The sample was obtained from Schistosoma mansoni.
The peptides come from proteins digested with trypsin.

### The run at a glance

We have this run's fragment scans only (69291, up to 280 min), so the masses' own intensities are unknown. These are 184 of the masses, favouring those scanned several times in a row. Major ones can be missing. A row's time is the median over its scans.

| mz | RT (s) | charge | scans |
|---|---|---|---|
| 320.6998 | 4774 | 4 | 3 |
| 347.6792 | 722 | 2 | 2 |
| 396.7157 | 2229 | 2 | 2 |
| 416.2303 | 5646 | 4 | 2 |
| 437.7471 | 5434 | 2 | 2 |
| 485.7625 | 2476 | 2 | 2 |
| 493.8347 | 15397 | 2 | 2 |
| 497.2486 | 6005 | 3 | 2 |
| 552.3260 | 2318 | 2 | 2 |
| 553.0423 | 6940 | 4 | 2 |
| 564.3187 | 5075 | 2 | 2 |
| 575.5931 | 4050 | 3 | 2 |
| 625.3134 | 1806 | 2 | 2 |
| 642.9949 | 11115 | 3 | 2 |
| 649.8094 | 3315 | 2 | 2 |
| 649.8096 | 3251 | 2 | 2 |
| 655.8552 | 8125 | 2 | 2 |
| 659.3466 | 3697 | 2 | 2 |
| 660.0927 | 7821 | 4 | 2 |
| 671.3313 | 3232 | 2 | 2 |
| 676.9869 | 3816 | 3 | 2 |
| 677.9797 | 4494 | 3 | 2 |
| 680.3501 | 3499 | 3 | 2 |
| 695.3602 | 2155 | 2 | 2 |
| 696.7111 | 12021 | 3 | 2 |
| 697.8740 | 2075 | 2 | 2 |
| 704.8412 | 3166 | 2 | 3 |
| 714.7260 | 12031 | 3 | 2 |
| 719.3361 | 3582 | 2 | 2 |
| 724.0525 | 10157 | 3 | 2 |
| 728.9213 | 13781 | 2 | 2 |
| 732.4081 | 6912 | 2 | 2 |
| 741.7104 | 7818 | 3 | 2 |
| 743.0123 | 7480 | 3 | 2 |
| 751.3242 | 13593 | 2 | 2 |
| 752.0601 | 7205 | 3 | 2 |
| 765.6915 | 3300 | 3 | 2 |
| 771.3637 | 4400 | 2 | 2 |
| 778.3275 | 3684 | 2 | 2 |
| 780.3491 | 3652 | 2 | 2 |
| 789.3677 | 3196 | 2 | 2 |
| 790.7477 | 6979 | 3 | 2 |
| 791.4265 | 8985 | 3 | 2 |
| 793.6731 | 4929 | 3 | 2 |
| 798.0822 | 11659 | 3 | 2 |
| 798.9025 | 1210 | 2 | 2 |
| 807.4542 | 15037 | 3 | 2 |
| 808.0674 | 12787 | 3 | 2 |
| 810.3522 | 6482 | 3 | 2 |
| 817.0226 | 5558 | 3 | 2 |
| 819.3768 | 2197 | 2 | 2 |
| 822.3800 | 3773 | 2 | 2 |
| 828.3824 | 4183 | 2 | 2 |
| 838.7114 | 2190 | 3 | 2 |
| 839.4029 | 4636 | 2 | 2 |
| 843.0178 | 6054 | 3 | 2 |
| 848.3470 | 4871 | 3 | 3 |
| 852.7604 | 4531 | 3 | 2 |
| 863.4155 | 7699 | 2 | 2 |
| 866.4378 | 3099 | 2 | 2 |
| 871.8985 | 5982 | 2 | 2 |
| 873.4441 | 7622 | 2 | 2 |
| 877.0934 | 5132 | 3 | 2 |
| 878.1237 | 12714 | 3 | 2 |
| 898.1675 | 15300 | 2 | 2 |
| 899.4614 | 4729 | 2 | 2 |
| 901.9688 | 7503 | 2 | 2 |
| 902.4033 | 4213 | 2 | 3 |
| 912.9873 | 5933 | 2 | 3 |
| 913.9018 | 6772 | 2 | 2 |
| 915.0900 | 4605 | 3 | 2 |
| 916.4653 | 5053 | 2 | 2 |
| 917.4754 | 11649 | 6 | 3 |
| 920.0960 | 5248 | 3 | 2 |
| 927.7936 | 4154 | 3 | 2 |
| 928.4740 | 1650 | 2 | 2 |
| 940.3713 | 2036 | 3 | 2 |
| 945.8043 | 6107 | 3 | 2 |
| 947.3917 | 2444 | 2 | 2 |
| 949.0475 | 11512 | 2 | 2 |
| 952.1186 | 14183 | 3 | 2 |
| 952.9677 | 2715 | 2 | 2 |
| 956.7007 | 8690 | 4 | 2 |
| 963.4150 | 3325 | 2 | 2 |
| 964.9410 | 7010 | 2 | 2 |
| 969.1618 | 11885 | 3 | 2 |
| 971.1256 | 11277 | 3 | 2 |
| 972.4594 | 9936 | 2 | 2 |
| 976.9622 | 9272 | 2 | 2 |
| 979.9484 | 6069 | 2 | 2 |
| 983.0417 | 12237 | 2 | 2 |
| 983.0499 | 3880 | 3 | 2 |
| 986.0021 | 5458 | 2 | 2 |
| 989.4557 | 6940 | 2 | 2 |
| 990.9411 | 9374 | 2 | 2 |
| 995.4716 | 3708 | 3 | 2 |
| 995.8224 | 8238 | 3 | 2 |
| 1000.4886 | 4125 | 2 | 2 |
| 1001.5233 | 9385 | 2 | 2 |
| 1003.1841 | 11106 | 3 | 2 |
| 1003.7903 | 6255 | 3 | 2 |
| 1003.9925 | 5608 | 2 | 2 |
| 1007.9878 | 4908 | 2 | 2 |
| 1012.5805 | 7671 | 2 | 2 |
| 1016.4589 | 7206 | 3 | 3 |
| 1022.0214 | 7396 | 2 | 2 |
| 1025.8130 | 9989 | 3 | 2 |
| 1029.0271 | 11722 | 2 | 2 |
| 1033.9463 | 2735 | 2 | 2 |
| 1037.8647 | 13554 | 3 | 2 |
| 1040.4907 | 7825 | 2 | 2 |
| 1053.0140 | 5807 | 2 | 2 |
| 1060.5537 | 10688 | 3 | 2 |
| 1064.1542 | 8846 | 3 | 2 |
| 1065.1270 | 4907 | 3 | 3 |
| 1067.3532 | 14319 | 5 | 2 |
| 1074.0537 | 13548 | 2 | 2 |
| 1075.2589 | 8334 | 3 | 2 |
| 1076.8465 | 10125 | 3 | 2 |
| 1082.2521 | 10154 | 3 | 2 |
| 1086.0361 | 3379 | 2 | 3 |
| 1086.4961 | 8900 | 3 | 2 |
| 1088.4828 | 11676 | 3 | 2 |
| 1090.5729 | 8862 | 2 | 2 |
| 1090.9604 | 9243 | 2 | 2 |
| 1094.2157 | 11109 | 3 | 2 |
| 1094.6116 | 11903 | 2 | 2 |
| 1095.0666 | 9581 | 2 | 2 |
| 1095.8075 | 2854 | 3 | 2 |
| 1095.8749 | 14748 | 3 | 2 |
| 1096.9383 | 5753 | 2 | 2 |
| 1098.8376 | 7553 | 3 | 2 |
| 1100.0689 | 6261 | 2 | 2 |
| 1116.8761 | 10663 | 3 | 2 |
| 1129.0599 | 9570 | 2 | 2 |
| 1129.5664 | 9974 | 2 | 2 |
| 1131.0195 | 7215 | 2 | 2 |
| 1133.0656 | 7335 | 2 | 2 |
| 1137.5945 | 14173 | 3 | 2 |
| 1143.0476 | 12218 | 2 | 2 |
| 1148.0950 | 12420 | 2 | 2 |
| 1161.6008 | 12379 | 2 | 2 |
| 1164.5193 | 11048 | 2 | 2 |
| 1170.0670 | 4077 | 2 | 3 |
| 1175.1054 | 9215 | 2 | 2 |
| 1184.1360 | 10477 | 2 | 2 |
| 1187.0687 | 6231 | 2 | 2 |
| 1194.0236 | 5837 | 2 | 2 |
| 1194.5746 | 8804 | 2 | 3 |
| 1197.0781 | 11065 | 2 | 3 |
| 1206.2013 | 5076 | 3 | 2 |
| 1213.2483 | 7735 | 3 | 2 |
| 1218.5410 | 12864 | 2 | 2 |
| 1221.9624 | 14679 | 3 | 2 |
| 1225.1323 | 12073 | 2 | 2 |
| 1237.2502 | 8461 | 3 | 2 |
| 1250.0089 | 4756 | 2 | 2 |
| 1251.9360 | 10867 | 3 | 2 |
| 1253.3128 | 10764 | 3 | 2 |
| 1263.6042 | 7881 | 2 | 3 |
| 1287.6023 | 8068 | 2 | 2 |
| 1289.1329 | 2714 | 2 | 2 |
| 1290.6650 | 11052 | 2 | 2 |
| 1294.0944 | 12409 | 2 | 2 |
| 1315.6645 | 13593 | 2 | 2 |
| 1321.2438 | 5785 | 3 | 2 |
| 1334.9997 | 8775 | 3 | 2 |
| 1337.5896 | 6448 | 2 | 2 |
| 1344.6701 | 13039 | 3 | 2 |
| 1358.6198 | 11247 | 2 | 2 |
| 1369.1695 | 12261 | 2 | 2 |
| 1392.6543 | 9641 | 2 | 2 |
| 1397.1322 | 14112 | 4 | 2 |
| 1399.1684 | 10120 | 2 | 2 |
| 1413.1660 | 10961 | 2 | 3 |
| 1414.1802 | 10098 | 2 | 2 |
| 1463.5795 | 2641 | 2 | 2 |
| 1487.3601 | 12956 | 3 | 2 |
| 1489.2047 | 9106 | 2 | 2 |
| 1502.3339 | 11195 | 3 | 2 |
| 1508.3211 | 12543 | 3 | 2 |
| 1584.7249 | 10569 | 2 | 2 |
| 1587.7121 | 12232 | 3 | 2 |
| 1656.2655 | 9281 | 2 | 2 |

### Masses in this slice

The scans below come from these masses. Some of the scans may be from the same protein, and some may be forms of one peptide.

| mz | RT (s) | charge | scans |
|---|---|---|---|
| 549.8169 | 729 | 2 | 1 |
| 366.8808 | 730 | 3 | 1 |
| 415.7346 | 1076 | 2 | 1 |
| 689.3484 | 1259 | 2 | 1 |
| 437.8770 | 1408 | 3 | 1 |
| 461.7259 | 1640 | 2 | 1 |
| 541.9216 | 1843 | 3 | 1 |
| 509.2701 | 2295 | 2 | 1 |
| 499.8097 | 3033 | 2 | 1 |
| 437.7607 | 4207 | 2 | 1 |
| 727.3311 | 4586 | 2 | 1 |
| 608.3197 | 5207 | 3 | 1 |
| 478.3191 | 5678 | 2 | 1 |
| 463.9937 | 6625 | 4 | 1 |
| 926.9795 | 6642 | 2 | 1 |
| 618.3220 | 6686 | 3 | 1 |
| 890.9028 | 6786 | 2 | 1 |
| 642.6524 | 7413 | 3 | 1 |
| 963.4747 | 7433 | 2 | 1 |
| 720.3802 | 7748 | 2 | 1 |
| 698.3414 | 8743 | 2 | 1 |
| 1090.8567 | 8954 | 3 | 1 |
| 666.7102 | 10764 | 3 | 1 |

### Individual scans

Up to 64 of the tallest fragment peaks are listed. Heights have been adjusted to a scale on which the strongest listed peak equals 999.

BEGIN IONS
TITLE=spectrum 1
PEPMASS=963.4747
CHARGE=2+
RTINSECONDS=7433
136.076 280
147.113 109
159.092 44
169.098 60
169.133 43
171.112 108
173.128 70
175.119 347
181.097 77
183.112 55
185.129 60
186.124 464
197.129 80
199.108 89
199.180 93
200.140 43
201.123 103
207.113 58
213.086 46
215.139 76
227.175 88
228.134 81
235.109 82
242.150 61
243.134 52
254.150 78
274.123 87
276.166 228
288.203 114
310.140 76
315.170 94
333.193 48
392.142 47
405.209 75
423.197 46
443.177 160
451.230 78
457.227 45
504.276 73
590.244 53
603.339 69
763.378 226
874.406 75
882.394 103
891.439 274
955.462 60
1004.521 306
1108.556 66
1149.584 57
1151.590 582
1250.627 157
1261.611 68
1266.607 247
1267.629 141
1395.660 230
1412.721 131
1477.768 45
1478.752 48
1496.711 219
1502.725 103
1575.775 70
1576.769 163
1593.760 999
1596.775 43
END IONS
Matched peaks:
* 1593.76 = y13
* 1151.59 = y9
* 186.12 = int. GK
* 175.12 = y1
* 1004.52 = y8
* 891.44 = y7
* 1266.61 = y10
* 1395.66 = y11
* 276.17 = y2
* 763.38 = y6
* 1496.71 = y12
* 443.18 = int. PTED
* 171.11 = int. PT-CO
* 199.11 = int. PT
* 181.10 = int. PT-H2O
* 874.41 = y7-NH3
* 405.21 = y3
* 504.28 = y4
* 242.15 = int. LQ
* 590.24 = int. PTEDF
* 333.19 = b3
* 392.14 = int. EDF
Putative peptide: FGKPTEDFLQC(cam)VVETR - 0.99
Source protein: Annexin, putative (A0A5K4F7B6)

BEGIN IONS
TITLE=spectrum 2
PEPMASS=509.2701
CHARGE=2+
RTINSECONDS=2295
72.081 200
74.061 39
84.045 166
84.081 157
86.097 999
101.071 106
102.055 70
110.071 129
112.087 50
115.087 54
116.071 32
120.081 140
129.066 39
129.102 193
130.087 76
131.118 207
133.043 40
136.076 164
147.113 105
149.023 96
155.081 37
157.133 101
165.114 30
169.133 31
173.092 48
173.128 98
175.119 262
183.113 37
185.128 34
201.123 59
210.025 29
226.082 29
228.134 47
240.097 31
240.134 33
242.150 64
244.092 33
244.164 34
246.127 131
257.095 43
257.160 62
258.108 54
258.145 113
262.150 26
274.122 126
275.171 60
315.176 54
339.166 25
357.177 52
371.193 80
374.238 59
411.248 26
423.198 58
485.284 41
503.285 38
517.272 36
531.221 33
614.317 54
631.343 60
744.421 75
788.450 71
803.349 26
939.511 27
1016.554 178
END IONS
Matched peaks:
* 86.10 = Imm-L/I
* 72.08 = Imm-V
* 129.10 = y1-H2O
* 84.05 = Imm-E-H2O
* 84.08 = Imm-K-NH3
* 246.13 = a2
* 274.12 = b2
* 258.15 = y2-NH3
* 101.07 = Imm-Q
* 147.11 = y1
* 371.19 = int. IQE
* 130.09 = y1-NH3
* 744.42 = y6
* 102.06 = Imm-E
* 257.16 = y2-H2O
* 275.17 = y2
* 631.34 = y5
* 374.24 = y3
* 614.32 = y5-NH3
* 357.18 = int. QEV
* 133.04 = Imm-C(cam)
* 503.29 = y4
* 531.22 = int. C(cam)IQE
* 339.17 = int. QEV-H2O
Putative peptide: LC(cam)IQEVQK - 0.90
Source protein: Proteasome subunit beta (A0A3Q0KHT5)

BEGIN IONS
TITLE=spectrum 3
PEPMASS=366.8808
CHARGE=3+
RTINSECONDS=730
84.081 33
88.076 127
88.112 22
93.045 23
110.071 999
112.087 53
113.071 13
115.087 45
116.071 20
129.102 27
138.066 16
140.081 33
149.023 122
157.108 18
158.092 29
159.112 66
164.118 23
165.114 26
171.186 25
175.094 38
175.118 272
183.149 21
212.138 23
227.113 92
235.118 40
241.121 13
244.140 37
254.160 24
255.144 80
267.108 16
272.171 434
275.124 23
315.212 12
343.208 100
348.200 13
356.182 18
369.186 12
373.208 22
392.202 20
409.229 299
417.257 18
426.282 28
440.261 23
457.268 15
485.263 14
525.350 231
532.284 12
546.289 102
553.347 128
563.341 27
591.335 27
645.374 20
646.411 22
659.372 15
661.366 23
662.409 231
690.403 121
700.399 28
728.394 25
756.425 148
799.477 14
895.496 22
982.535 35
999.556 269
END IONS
Matched peaks:
* 110.07 = Imm-H
* 272.17 = y2
* 409.23 = y3
* 175.12 = y1
* 999.56 = y8
* 662.41 = a6
* 525.35 = a5
* 756.43 = y6
* 553.35 = b5
* 690.40 = b6
* 546.29 = y4
* 343.21 = b3
* 255.14 = y2-NH3
* 159.11 = a2
* 112.09 = Imm-R-NH3
* 235.12 = int. HP
* 244.14 = int. SR
* 982.54 = y8-NH3
* 158.09 = y1-NH3
* 254.16 = y2-H2O
* 440.26 = b4
* 275.12 = int. HH
* 895.50 = y7-NH3
* 392.20 = y3-NH3
* 157.11 = y1-H2O
* 659.37 = y5
* 485.26 = int. PLHH
* 348.20 = int. PLH
* 315.21 = a3
Putative peptide: VSRPLHHPR - 0.99
Source protein: 60S ribosomal protein L18a (c7587_g1_i1, A0A146MGA2)

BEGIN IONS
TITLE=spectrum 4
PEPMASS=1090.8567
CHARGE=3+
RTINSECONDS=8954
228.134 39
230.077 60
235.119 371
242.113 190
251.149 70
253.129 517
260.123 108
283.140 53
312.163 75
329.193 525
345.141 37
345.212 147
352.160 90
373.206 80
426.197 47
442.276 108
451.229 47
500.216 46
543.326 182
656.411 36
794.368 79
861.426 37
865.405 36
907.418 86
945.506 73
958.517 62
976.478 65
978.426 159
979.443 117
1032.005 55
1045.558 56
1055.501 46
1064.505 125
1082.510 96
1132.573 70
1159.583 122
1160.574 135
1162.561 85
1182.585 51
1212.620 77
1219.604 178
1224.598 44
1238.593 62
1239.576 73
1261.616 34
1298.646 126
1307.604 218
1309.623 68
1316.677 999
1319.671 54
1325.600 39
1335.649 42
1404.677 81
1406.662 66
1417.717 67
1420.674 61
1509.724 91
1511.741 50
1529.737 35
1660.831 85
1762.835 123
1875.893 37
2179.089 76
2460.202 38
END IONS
Matched peaks:
* 1316.68 = y13
* 329.19 = y3
* 235.12 = int. HP
* 1307.60 = b13-H2O
* 543.33 = y5
* 1219.60 = y12
* 978.43 = b10
* 1298.65 = y13-H2O
* 442.28 = y4
* 1509.72 = b15
* 352.16 = b3
* 1660.83 = y16
* 373.21 = int. SIAT
* 312.16 = y3-NH3
* 1132.57 = y11
* 1417.72 = y14
* 1406.66 = b28-NH3 2+
* 958.52 = y9
* 1238.59 = b12
* 1420.67 = b14-H2O
* 1045.56 = y10
* 283.14 = int. PGQ
* 1182.59 = y23 2+
* 1511.74 = b30-NH3 2+
* 1325.60 = b13
* 345.14 = int. TDQ
* 656.41 = y6
Putative peptide: DVHPGQSGEALFSIATDQTPSSSSNTITLPGR - 0.90
Source protein: Fragile X related 2, frx2 (A0A3Q0KCP9)

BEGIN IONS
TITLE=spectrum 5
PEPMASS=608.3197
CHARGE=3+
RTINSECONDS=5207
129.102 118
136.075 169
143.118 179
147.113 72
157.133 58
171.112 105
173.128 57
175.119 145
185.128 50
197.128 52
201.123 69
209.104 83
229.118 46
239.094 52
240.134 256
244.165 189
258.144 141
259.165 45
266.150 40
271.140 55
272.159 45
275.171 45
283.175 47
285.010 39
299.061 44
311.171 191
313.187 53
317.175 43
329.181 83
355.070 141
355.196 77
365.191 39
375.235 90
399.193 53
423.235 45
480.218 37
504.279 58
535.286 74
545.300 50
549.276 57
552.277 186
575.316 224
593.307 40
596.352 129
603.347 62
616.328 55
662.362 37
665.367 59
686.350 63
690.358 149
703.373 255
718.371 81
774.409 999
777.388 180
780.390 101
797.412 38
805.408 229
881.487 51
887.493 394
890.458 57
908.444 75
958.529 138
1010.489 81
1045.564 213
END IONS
Matched peaks:
* 244.17 = y2
* 777.39 = b7
* 136.08 = Imm-Y
* 129.10 = y1-H2O
* 355.20 = y3-NH3
* 535.29 = y4
* 147.11 = y1
* 549.28 = b5
* 662.36 = b6
Putative peptide: SPLNHIDLQGNVYQPK - 0.99
Source protein: Annexin, putative (A0A5K4F7B6)
Another precursor seems to contribute: GLSAIAQAESLR, charge 2, m/z 608.34; its peaks: b2 171.11, y1 175.12, b3 258.14, b4 329.18, y3 375.24, y4 504.28, y5 575.32, y6 703.37, y7 774.41, y8 887.49, y9 958.53, y10 1045.56

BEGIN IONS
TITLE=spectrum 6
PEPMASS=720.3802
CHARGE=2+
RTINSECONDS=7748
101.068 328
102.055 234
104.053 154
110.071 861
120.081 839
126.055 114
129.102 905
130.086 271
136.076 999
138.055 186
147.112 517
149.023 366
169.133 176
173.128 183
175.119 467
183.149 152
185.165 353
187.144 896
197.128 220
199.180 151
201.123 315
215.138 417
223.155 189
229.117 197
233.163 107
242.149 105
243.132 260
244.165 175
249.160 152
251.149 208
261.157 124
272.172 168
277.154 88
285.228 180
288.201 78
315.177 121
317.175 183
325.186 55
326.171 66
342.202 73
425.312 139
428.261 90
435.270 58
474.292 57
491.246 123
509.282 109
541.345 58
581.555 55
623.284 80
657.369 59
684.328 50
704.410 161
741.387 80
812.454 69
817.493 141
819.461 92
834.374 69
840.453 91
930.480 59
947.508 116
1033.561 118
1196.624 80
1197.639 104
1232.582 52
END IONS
Matched peaks:
* 136.08 = Imm-Y
* 175.12 = y1
* 215.14 = a2
* 243.13 = b2
* 102.06 = Imm-E
* 272.17 = y2
* 704.41 = y6
* 817.49 = y7
* 1033.56 = y9
* 428.26 = y4
* 1196.62 = y10
* 541.35 = y5
Putative peptide: LEYSELYLGVPR as its M+1 isotope - 0.95
Source protein: Fragile X related 2, frx2 (A0A3Q0KCP9)

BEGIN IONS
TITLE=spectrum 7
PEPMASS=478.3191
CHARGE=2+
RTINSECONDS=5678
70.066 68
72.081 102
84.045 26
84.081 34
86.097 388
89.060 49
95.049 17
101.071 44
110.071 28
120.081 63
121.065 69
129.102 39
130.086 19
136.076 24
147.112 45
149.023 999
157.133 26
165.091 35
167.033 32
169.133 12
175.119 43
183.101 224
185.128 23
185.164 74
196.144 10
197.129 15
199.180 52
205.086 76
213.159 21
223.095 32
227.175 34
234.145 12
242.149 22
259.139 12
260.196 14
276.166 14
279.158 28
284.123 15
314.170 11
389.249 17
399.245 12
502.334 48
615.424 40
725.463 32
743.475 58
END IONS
Matched peaks:
* 86.10 = Imm-L/I
* 72.08 = Imm-V
* 185.16 = a2
* 743.48 = y6
* 502.33 = y4
* 101.07 = Imm-Q
* 175.12 = y1
* 725.46 = y6-H2O
* 84.05 = Imm-Q-NH3
* 213.16 = b2
* 389.25 = y3
* 276.17 = y2
* 259.14 = y2-NH3
Putative peptide: VLQILLTR - 0.99
Source protein: Annexin, putative (A0A5K4F7B6)

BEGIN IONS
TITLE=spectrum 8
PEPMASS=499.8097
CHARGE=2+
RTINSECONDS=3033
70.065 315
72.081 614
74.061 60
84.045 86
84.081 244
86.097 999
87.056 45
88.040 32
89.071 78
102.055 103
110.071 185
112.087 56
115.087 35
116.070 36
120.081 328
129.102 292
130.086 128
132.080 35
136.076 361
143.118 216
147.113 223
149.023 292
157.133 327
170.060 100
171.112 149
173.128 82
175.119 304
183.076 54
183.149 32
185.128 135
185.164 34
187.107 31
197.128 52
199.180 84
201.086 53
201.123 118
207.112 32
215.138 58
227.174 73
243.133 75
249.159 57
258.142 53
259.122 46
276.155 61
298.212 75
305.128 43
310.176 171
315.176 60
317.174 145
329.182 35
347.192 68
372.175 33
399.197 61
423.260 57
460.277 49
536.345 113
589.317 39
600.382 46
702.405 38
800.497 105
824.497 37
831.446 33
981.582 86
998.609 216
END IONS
Matched peaks: no ion series assigned
Putative peptide: not identified

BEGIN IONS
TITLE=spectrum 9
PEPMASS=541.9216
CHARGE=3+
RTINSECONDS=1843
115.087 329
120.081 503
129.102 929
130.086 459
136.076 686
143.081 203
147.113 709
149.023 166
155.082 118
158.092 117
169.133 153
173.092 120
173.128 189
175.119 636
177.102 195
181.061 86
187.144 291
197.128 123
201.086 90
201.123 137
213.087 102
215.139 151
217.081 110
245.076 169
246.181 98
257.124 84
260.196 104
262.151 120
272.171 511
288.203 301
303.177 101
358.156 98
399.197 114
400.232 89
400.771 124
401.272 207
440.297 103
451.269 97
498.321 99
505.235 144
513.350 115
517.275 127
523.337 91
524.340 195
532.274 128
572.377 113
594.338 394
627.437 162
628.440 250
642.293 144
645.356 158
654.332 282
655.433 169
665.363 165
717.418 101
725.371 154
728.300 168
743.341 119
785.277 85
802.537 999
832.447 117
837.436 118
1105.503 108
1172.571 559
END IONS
Matched peaks: no ion series assigned
Putative peptide: no reliable match

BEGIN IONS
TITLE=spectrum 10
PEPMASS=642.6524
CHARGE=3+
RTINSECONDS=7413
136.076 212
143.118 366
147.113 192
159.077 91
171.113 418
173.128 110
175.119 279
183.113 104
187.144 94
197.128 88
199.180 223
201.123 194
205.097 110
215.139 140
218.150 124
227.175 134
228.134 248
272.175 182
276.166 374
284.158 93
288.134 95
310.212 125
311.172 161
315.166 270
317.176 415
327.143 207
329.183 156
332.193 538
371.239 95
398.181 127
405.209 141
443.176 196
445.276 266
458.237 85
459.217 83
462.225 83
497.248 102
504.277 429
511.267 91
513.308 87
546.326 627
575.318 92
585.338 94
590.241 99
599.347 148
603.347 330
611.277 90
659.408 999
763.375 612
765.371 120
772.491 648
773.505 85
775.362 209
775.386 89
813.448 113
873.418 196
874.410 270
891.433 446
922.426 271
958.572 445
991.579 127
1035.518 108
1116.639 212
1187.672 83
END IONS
Same neutral mass as scan 1, at another charge and at about the same time. Recurring here: that scan's y1, y2, y3, y4, y6 and y7.
Matched peaks:
* 763.38 = y6
* 891.43 = y7
* 504.28 = y4
* 276.17 = y2
* 603.35 = y5
* 175.12 = y1
* 922.43 = b8
* 874.41 = y7-NH3
* 775.36 = b7
* 443.18 = int. PTED
* 873.42 = y7-H2O
* 405.21 = y3
* 205.10 = b2
* 1035.52 = b9
* 590.24 = int. PTEDF
* 585.34 = y5-H2O
Putative peptide: FGKPTEDFLQC(cam)VVETR - 0.99
Source protein: Annexin, putative (A0A5K4F7B6)

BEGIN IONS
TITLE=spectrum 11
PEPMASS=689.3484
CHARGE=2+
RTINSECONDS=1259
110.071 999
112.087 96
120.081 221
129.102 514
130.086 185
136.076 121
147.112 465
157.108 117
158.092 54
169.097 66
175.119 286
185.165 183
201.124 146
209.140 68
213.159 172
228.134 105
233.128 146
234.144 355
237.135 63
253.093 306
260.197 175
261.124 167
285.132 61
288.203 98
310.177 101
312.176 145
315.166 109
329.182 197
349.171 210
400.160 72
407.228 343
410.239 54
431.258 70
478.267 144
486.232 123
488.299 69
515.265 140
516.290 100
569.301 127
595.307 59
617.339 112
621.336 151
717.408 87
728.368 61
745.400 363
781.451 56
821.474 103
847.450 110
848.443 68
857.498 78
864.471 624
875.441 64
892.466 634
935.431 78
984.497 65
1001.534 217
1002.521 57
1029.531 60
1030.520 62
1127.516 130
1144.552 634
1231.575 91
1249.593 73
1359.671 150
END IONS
Matched peaks:
* 110.07 = Imm-H
* 892.47 = b7
* 1144.55 = b9
* 864.47 = a7
* 129.10 = y1-H2O
* 147.11 = y1
* 745.40 = b6
* 234.14 = y2
* 253.09 = int. HD
* 120.08 = Imm-F
* 1001.53 = a8
* 349.17 = y3
* 329.18 = int. VTQ
* 130.09 = y1-NH3
* 261.12 = int. PY
* 201.12 = int. VT
* 233.13 = int. PY-CO
* 515.27 = b8 2+
* 1127.52 = b9-NH3
* 486.23 = y4
* 136.08 = Imm-Y
* 617.34 = b5
* 516.29 = b4
* 112.09 = Imm-R-NH3
* 1231.58 = b10
* 717.41 = a6
* 400.16 = int. FHD
* 488.30 = a4
* 875.44 = b7-NH3
* 237.14 = b2-NH3
* 285.13 = int. FH
* 728.37 = b6-NH3
* 1029.53 = b8
Putative peptide: RPYVTQFHDSK - 0.99
Source protein: 60S ribosomal protein L18a (c7587_g1_i1, A0A146MGA2)

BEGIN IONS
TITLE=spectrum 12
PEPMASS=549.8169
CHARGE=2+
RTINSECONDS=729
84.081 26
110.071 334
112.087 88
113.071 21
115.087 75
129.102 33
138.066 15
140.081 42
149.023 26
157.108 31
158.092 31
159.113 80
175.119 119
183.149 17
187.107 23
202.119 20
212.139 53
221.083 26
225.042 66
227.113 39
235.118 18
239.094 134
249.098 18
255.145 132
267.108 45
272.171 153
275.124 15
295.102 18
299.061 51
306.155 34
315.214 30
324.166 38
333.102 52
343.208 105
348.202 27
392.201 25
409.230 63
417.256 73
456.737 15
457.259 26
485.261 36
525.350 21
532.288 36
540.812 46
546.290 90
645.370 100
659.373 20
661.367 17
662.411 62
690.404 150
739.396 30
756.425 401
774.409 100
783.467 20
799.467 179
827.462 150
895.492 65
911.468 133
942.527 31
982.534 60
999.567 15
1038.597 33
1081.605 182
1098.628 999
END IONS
Same neutral mass as scan 3, at another charge and at about the same time. Shared peaks include that scan's b6, y1, y2, y3, y4, y5, y6 and y8.
Matched peaks:
* 1098.63 = precursor
* 756.43 = y6
* 110.07 = Imm-H
* 799.47 = a7
* 272.17 = y2
* 690.40 = b6
* 827.46 = b7
* 255.15 = y2-NH3
* 175.12 = y1
* 343.21 = b3
* 546.29 = y4
* 112.09 = Imm-R-NH3
* 159.11 = a2
* 895.49 = y7-NH3
* 409.23 = y3
* 662.41 = a6
* 982.53 = y8-NH3
* 540.81 = precursor-H2O 2+
* 485.26 = int. PLHH
* 158.09 = y1-NH3
* 157.11 = y1-H2O
* 739.40 = y6-NH3
* 315.21 = a3
* 348.20 = int. PLH
* 392.20 = y3-NH3
* 187.11 = b2
* 659.37 = y5
* 235.12 = int. HP
* 275.12 = int. HH
* 999.57 = y8
Putative peptide: VSRPLHHPR - 0.99
Source protein: 60S ribosomal protein L18a (c7587_g1_i1, A0A146MGA2)
Another precursor seems to contribute: SVHEIDKNR, charge 2, m/z 549.29; its peaks: b3 324.17, y3 417.26, y5 645.37, y6 774.41, y7 911.47

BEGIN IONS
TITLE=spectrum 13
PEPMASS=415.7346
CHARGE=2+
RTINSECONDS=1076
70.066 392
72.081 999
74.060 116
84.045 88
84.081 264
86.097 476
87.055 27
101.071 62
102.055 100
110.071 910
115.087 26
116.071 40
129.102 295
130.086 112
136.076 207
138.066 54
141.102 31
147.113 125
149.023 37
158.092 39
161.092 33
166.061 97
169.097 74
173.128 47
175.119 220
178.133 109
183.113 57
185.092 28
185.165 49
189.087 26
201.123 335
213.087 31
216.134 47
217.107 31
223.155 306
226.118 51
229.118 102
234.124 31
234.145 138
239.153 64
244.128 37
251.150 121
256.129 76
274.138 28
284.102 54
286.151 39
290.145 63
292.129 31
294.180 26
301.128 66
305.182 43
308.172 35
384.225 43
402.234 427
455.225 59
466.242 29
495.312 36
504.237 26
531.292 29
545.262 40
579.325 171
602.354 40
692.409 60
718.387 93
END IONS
Matched peaks:
* 72.08 = Imm-V
* 86.10 = Imm-L/I
* 402.23 = y4
* 70.07 = Imm-P
* 201.12 = a2
* 129.10 = y1-H2O
* 84.08 = Imm-K-NH3
* 234.15 = y2
* 147.11 = y1
* 130.09 = y1-NH3
* 229.12 = b2
* 102.06 = Imm-E
* 84.05 = Imm-E-H2O
* 256.13 = int. PAS
* 169.10 = int. PA
* 216.13 = y2-H2O
* 305.18 = y3
* 384.23 = y4-H2O
* 602.35 = y6
* 141.10 = int. PA-CO
Putative peptide: VESLPASK - 0.99
Source protein: 60S ribosomal protein L18a (c7587_g1_i1, A0A146MGA2)

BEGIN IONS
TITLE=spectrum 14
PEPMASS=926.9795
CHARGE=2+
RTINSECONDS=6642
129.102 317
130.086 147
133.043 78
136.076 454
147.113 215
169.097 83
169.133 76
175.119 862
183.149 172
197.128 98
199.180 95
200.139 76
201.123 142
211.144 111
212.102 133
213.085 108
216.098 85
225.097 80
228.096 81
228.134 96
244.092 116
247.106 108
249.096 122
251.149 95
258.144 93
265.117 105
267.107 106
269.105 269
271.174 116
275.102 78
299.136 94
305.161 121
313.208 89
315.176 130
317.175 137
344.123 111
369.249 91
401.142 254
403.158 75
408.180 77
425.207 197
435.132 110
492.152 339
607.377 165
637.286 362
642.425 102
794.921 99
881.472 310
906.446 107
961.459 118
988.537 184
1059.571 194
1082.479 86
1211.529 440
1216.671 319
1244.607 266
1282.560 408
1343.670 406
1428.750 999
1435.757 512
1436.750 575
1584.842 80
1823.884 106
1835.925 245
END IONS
Matched peaks:
* 1428.75 = y13
* 175.12 = y1
* 1211.53 = b10
* 1282.56 = b11
* 637.29 = b5
* 1216.67 = y11
* 269.11 = b2
* 425.21 = b3
* 271.17 = y2-NH3
* 642.43 = y6
* 1082.48 = b9
* 1584.84 = y14
* 408.18 = b3-NH3
Putative peptide: MHRPDMTVNEAVALLR - 0.90
Source protein: Proteasome subunit beta (A0A3Q0KHT5)

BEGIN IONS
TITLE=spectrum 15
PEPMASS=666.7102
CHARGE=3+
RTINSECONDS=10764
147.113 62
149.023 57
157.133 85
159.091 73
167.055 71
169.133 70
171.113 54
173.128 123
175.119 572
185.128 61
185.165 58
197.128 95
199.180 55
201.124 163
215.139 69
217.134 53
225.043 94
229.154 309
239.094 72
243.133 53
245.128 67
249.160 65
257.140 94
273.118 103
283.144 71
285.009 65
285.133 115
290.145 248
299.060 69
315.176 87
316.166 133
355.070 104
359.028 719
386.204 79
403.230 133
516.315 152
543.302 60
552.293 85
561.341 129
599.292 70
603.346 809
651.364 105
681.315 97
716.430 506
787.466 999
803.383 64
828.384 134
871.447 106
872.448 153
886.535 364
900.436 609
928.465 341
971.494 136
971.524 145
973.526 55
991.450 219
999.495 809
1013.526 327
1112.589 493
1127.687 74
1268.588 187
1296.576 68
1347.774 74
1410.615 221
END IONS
Matched peaks:
* 787.47 = y7
* 603.35 = y5
* 999.50 = b10
* 175.12 = y1
* 716.43 = y6
* 1112.59 = b11
* 886.54 = y8
* 928.47 = b9
* 290.15 = y2
* 201.12 = int. LS
* 516.32 = y4
* 316.17 = int. PFA
* 403.23 = y3
* 173.13 = int. LS-CO
* 871.45 = b8
* 651.36 = b6
* 273.12 = y2-NH3
* 197.13 = b2
* 552.29 = int. PFAVH
* 157.13 = int. AL-CO
* 386.20 = y3-NH3
* 1347.77 = y13
* 1127.69 = y11
* 169.13 = a2
* 245.13 = int. PF
* 185.13 = int. AL
* 171.11 = int. AV
* 217.13 = int. PF-CO
Putative peptide: VPFAVHGYGALVALSILDR - 0.98
Source protein: Proteasome subunit beta (A0A3Q0KHT5)

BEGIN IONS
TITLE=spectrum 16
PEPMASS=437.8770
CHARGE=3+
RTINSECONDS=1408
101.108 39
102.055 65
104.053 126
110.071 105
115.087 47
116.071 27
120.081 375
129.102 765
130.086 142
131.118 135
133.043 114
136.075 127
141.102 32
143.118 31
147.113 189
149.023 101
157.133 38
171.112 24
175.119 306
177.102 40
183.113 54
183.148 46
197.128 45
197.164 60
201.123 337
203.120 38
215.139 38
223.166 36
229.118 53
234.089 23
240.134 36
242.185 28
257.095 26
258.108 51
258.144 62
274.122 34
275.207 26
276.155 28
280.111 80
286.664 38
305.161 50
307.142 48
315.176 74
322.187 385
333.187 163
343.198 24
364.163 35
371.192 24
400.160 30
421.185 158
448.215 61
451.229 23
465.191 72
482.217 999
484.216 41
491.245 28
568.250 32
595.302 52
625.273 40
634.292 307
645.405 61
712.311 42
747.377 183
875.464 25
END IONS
Matched peaks:
* 129.10 = y1-H2O
* 120.08 = Imm-F
* 147.11 = y1
* 421.19 = y4
* 130.09 = y1-NH3
* 133.04 = a1
* 307.14 = y2
* 712.31 = y7
* 625.27 = y6
* 101.11 = Imm-K
* 364.16 = y3
* 568.25 = y5
* 234.09 = a2
Putative peptide: C(cam)TKPISGFGGC(cam)K - 0.99
Source protein: Putative four and A half lim domains (A0A3Q0KNU4)
Another precursor seems to contribute: KLWDASR, charge 2, m/z 438.24; its peaks: y1 175.12, b2 242.19, y3 333.19, y4 448.22, y5 634.29, y6 747.38

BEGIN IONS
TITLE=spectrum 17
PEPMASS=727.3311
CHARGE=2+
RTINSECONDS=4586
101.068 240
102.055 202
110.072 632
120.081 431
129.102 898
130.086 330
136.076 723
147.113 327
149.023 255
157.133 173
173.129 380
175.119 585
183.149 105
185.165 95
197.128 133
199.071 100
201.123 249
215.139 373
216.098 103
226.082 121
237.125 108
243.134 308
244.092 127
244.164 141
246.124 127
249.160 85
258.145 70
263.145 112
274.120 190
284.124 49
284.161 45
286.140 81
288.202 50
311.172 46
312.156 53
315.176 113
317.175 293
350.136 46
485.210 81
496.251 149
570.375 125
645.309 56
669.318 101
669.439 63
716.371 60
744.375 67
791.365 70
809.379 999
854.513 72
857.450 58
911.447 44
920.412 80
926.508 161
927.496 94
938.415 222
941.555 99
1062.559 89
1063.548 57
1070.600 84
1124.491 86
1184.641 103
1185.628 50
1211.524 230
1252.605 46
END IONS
Matched peaks:
* 809.38 = y7
* 136.08 = Imm-Y
* 175.12 = y1
* 215.14 = a2
* 243.13 = b2
* 1211.52 = y10
* 938.42 = y8
* 102.06 = Imm-E
* 496.25 = y4
* 315.18 = y3-H2O
* 1124.49 = y9
* 920.41 = y8-H2O
* 791.37 = y7-H2O
* 312.16 = b3-H2O
Putative peptide: IESWEPSEYSAR - 0.99
Source protein: Fragile X related 2, frx2 (A0A3Q0KCP9)

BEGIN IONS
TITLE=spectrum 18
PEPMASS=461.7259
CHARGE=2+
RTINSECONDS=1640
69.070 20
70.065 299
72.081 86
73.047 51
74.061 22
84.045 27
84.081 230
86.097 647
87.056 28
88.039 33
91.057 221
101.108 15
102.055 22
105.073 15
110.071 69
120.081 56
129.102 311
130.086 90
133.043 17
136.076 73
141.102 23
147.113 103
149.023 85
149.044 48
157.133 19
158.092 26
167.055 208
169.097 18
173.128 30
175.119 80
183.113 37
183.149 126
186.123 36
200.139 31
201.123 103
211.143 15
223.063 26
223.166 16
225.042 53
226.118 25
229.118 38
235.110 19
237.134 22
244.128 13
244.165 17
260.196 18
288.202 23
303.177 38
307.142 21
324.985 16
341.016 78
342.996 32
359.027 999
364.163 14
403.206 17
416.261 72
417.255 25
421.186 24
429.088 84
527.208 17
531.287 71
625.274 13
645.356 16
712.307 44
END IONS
Against scan 16, the neutral mass is about 389.17 Da lighter. The peaks in common include that scan's y1, y2, y3, y4, y6 and y7.
Matched peaks:
* 86.10 = Imm-L/I
* 129.10 = y1-H2O
* 70.07 = Imm-P
* 84.08 = Imm-K-NH3
* 183.15 = a2
* 147.11 = y1
* 130.09 = y1-NH3
* 120.08 = Imm-F
* 712.31 = y7
* 421.19 = y4
* 307.14 = y2
* 133.04 = Imm-C(cam)
* 211.14 = b2
* 101.11 = Imm-K
* 364.16 = y3
* 625.27 = y6
Putative peptide: PISGFGGC(cam)K - 0.85; else anything else - 0.15
Source protein: Putative four and A half lim domains (A0A3Q0KNU4)

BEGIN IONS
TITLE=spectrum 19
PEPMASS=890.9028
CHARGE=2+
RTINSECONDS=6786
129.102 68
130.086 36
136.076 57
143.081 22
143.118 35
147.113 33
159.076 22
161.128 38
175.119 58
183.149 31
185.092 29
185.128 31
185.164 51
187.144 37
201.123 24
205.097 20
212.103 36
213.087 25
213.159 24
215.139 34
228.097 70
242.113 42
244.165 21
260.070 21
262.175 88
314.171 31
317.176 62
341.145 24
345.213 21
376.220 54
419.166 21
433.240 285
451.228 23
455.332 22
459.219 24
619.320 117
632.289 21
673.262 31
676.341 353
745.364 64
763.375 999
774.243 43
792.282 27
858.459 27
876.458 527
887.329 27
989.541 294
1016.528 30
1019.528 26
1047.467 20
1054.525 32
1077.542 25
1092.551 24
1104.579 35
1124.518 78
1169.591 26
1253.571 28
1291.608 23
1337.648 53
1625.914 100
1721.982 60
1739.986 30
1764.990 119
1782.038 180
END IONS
Matched peaks:
* 619.32 = b6
* 175.12 = y1
* 632.29 = y5
* 205.10 = b2
* 1047.47 = y9
Putative peptide: GFLVSDDGVVC(cam)PEC(cam)AR - 0.60; else anything else - 0.40
Source protein: Putative four and A half lim domains (A0A3Q0KNU4), if the peptide is right

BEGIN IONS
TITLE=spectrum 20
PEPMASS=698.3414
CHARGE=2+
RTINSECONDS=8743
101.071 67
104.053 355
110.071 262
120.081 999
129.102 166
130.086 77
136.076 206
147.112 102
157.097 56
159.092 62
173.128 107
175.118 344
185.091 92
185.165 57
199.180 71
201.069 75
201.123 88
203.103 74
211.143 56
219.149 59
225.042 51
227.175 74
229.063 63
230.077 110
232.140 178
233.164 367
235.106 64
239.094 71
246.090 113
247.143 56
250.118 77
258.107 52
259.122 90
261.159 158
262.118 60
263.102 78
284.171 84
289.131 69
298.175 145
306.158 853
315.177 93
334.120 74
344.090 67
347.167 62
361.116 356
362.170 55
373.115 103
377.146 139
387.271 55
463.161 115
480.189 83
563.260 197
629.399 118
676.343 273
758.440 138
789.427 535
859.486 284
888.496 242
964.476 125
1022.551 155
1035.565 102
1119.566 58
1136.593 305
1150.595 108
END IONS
Matched peaks:
* 120.08 = Imm-F
* 306.16 = y2
* 789.43 = y7
* 361.12 = b3
* 104.05 = Imm-M
* 175.12 = y1
* 676.34 = y6
* 888.50 = y8
* 563.26 = y5
* 377.15 = int. NDF
* 246.09 = b2
* 230.08 = int. ND
* 1150.60 = y10
* 1035.57 = y9
* 263.10 = int. DF
* 227.18 = int. LL
* 199.18 = int. LL-CO
* 289.13 = y2-NH3
* 344.09 = b3-NH3
* 235.11 = int. DF-CO
* 229.06 = b2-NH3
* 219.15 = int. FV-CO
* 247.14 = int. FV
* 362.17 = int. DFV
* 258.11 = int. AAD
Putative peptide: MNDFVLLAADMR - 0.99
Source protein: Proteasome subunit beta (A0A3Q0KHT5)
Another precursor seems to contribute: LFNYTELEVLR, charge 2, m/z 698.88; its peaks: b2 261.16, y3 387.27, y5 629.40, y6 758.44, y7 859.49, y8 1022.55, y9 1136.59

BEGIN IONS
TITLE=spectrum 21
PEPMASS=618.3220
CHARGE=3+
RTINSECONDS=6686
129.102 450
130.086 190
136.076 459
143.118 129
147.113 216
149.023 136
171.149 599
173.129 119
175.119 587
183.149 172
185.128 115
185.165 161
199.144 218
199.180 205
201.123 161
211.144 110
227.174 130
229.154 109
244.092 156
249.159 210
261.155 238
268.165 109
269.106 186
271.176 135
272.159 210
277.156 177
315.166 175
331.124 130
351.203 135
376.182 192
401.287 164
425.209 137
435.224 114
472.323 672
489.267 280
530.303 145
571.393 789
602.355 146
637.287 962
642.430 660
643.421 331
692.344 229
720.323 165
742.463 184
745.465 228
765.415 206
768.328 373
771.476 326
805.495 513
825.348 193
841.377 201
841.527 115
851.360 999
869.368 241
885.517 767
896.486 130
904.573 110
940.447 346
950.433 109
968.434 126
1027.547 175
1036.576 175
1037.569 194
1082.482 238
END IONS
Same neutral mass as scan 14, in a different charge state. The peaks in common include that scan's b2, b3, b5, b9, y1 and y6.
Matched peaks:
* 851.36 = b7-H2O
* 637.29 = b5
* 571.39 = y5
* 885.52 = y8
* 472.32 = y4
* 642.43 = y6
* 175.12 = y1
* 768.33 = b6
* 940.45 = a8
* 771.48 = y7
* 869.37 = b7
* 1082.48 = b9
* 199.18 = int. LL-CO
* 841.38 = a7
* 269.11 = b2
* 315.17 = int. TVN
* 401.29 = y3
* 201.12 = int. TV
* 244.09 = int. NE
* 425.21 = b3
* 271.18 = y2-NH3
* 227.17 = int. LL
* 968.43 = b8
* 173.13 = int. TV-CO
* 185.13 = int. AL
* 950.43 = b8-H2O
Putative peptide: MHRPDMTVNEAVALLR - 0.99
Source protein: Proteasome subunit beta (A0A3Q0KHT5)

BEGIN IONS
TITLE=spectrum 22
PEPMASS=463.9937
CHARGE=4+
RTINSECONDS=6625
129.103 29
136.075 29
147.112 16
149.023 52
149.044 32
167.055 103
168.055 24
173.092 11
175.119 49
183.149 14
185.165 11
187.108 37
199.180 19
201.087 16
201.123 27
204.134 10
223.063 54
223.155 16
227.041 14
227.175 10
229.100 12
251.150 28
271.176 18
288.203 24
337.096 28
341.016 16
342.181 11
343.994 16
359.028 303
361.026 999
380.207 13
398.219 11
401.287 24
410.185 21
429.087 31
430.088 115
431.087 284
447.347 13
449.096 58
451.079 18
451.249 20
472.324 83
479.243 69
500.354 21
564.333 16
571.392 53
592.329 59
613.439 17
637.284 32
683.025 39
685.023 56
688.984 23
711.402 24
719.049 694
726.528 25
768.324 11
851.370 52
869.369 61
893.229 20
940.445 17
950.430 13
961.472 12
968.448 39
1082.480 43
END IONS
Same neutral mass as scan 14, at another charge and at about the same time. Recurring here: that scan's b5, b9 and y1.
Matched peaks:
* 472.32 = y4
* 869.37 = b7
* 571.39 = y5
* 851.37 = b7-H2O
* 175.12 = y1
* 1082.48 = b9
* 968.45 = b8
* 637.28 = b5
* 401.29 = y3
* 288.20 = y2
* 271.18 = y2-NH3
* 940.45 = a8
* 950.43 = b8-H2O
* 768.32 = b6
Putative peptide: MHRPDMTVNEAVALLR - 0.90
Source protein: Proteasome subunit beta (A0A3Q0KHT5)

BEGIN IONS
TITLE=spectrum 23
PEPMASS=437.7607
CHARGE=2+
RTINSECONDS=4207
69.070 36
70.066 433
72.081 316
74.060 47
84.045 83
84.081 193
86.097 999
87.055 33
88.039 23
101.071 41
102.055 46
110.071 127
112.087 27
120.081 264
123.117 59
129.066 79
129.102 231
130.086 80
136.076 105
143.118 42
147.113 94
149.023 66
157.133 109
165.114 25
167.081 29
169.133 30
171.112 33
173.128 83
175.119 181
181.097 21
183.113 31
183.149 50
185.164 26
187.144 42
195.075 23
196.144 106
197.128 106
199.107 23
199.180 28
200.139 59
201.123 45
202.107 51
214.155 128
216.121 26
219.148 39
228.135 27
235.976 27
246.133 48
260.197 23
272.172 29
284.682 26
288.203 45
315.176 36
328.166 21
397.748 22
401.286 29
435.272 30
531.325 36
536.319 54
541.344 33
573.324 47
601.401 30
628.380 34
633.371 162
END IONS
Matched peaks:
* 86.10 = Imm-L/I
* 70.07 = Imm-P
* 120.08 = Imm-F
* 175.12 = y1
* 633.37 = y5
* 214.16 = a2
* 84.05 = Imm-Q-NH3
* 536.32 = y4
* 74.06 = Imm-T
* 288.20 = y2
* 101.07 = a1
* 171.11 = int. PT-CO
* 435.27 = y3
* 112.09 = Imm-R-NH3
* 199.11 = int. PT
* 181.10 = int. PT-H2O
Putative peptide: QIPTFIR - 0.99
Source protein: Annexin, putative (A0A5K4F7B6)

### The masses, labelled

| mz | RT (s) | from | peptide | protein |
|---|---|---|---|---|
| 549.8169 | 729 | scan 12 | VSRPLHHPR | 60S ribosomal protein L18a (A0A146MGA2) |
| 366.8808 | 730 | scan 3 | VSRPLHHPR | 60S ribosomal protein L18a (A0A146MGA2) |
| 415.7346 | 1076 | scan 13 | VESLPASK | 60S ribosomal protein L18a (A0A146MGA2) |
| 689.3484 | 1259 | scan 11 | RPYVTQFHDSK | 60S ribosomal protein L18a (A0A146MGA2) |
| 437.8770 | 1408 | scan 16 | C(cam)TKPISGFGGC(cam)K | Putative four and A half lim domains (A0A3Q0KNU4) |
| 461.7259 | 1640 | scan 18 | PISGFGGC(cam)K | Putative four and A half lim domains (A0A3Q0KNU4) |
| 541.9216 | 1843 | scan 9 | not assigned | - |
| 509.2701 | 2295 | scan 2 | LC(cam)IQEVQK | Proteasome subunit beta (A0A3Q0KHT5) |
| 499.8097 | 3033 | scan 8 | not assigned | - |
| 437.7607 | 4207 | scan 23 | QIPTFIR | Annexin, putative (A0A5K4F7B6) |
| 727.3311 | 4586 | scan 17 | IESWEPSEYSAR | Fragile X related 2, frx2 (A0A3Q0KCP9) |
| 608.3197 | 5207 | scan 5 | SPLNHIDLQGNVYQPK | Annexin, putative (A0A5K4F7B6) |
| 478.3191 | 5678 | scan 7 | VLQILLTR | Annexin, putative (A0A5K4F7B6) |
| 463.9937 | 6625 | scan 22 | MHRPDMTVNEAVALLR | Proteasome subunit beta (A0A3Q0KHT5) |
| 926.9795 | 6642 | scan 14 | MHRPDMTVNEAVALLR | Proteasome subunit beta (A0A3Q0KHT5) |
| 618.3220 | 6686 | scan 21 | MHRPDMTVNEAVALLR | Proteasome subunit beta (A0A3Q0KHT5) |
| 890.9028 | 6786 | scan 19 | GFLVSDDGVVC(cam)PEC(cam)AR (uncertain) | Putative four and A half lim domains (A0A3Q0KNU4), if the peptide is right |
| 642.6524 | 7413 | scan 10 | FGKPTEDFLQC(cam)VVETR | Annexin, putative (A0A5K4F7B6) |
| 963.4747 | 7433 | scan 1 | FGKPTEDFLQC(cam)VVETR | Annexin, putative (A0A5K4F7B6) |
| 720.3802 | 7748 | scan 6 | LEYSELYLGVPR as its M+1 isotope | Fragile X related 2, frx2 (A0A3Q0KCP9) |
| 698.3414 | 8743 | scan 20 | MNDFVLLAADMR | Proteasome subunit beta (A0A3Q0KHT5) |
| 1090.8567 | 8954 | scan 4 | DVHPGQSGEALFSIATDQTPSSSSNTITLPGR | Fragile X related 2, frx2 (A0A3Q0KCP9) |
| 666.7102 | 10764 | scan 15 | VPFAVHGYGALVALSILDR | Proteasome subunit beta (A0A3Q0KHT5) |

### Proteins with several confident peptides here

- Scans 1, 5, 7, 10 and 23: 4 peptides of Annexin, putative (A0A5K4F7B6). These scans cover residues 137-159, 187-194 and 291-306 of its 481 residues.
- Scans 2, 14, 15, 20, 21 and 22: 4 peptides of Proteasome subunit beta (A0A3Q0KHT5). These scans cover residues 1-12 and 119-161 of its 193 residues.
- Scans 3, 11, 12 and 13: 3 peptides of 60S ribosomal protein L18a (c7587_g1_i1, A0A146MGA2). These scans cover residues 129-136, 139-149 and 158-166 of its 179 residues.
- Scans 4, 6 and 17: 3 peptides of Fragile X related 2, frx2 (A0A3Q0KCP9). These scans cover residues 53-84, 319-330 and 364-375 of its 777 residues.
- Scans 16 and 18: 2 peptides of Putative four and A half lim domains (A0A3Q0KNU4). These scans cover residues 232-243 of its 285 residues. Scan 19 may belong here too.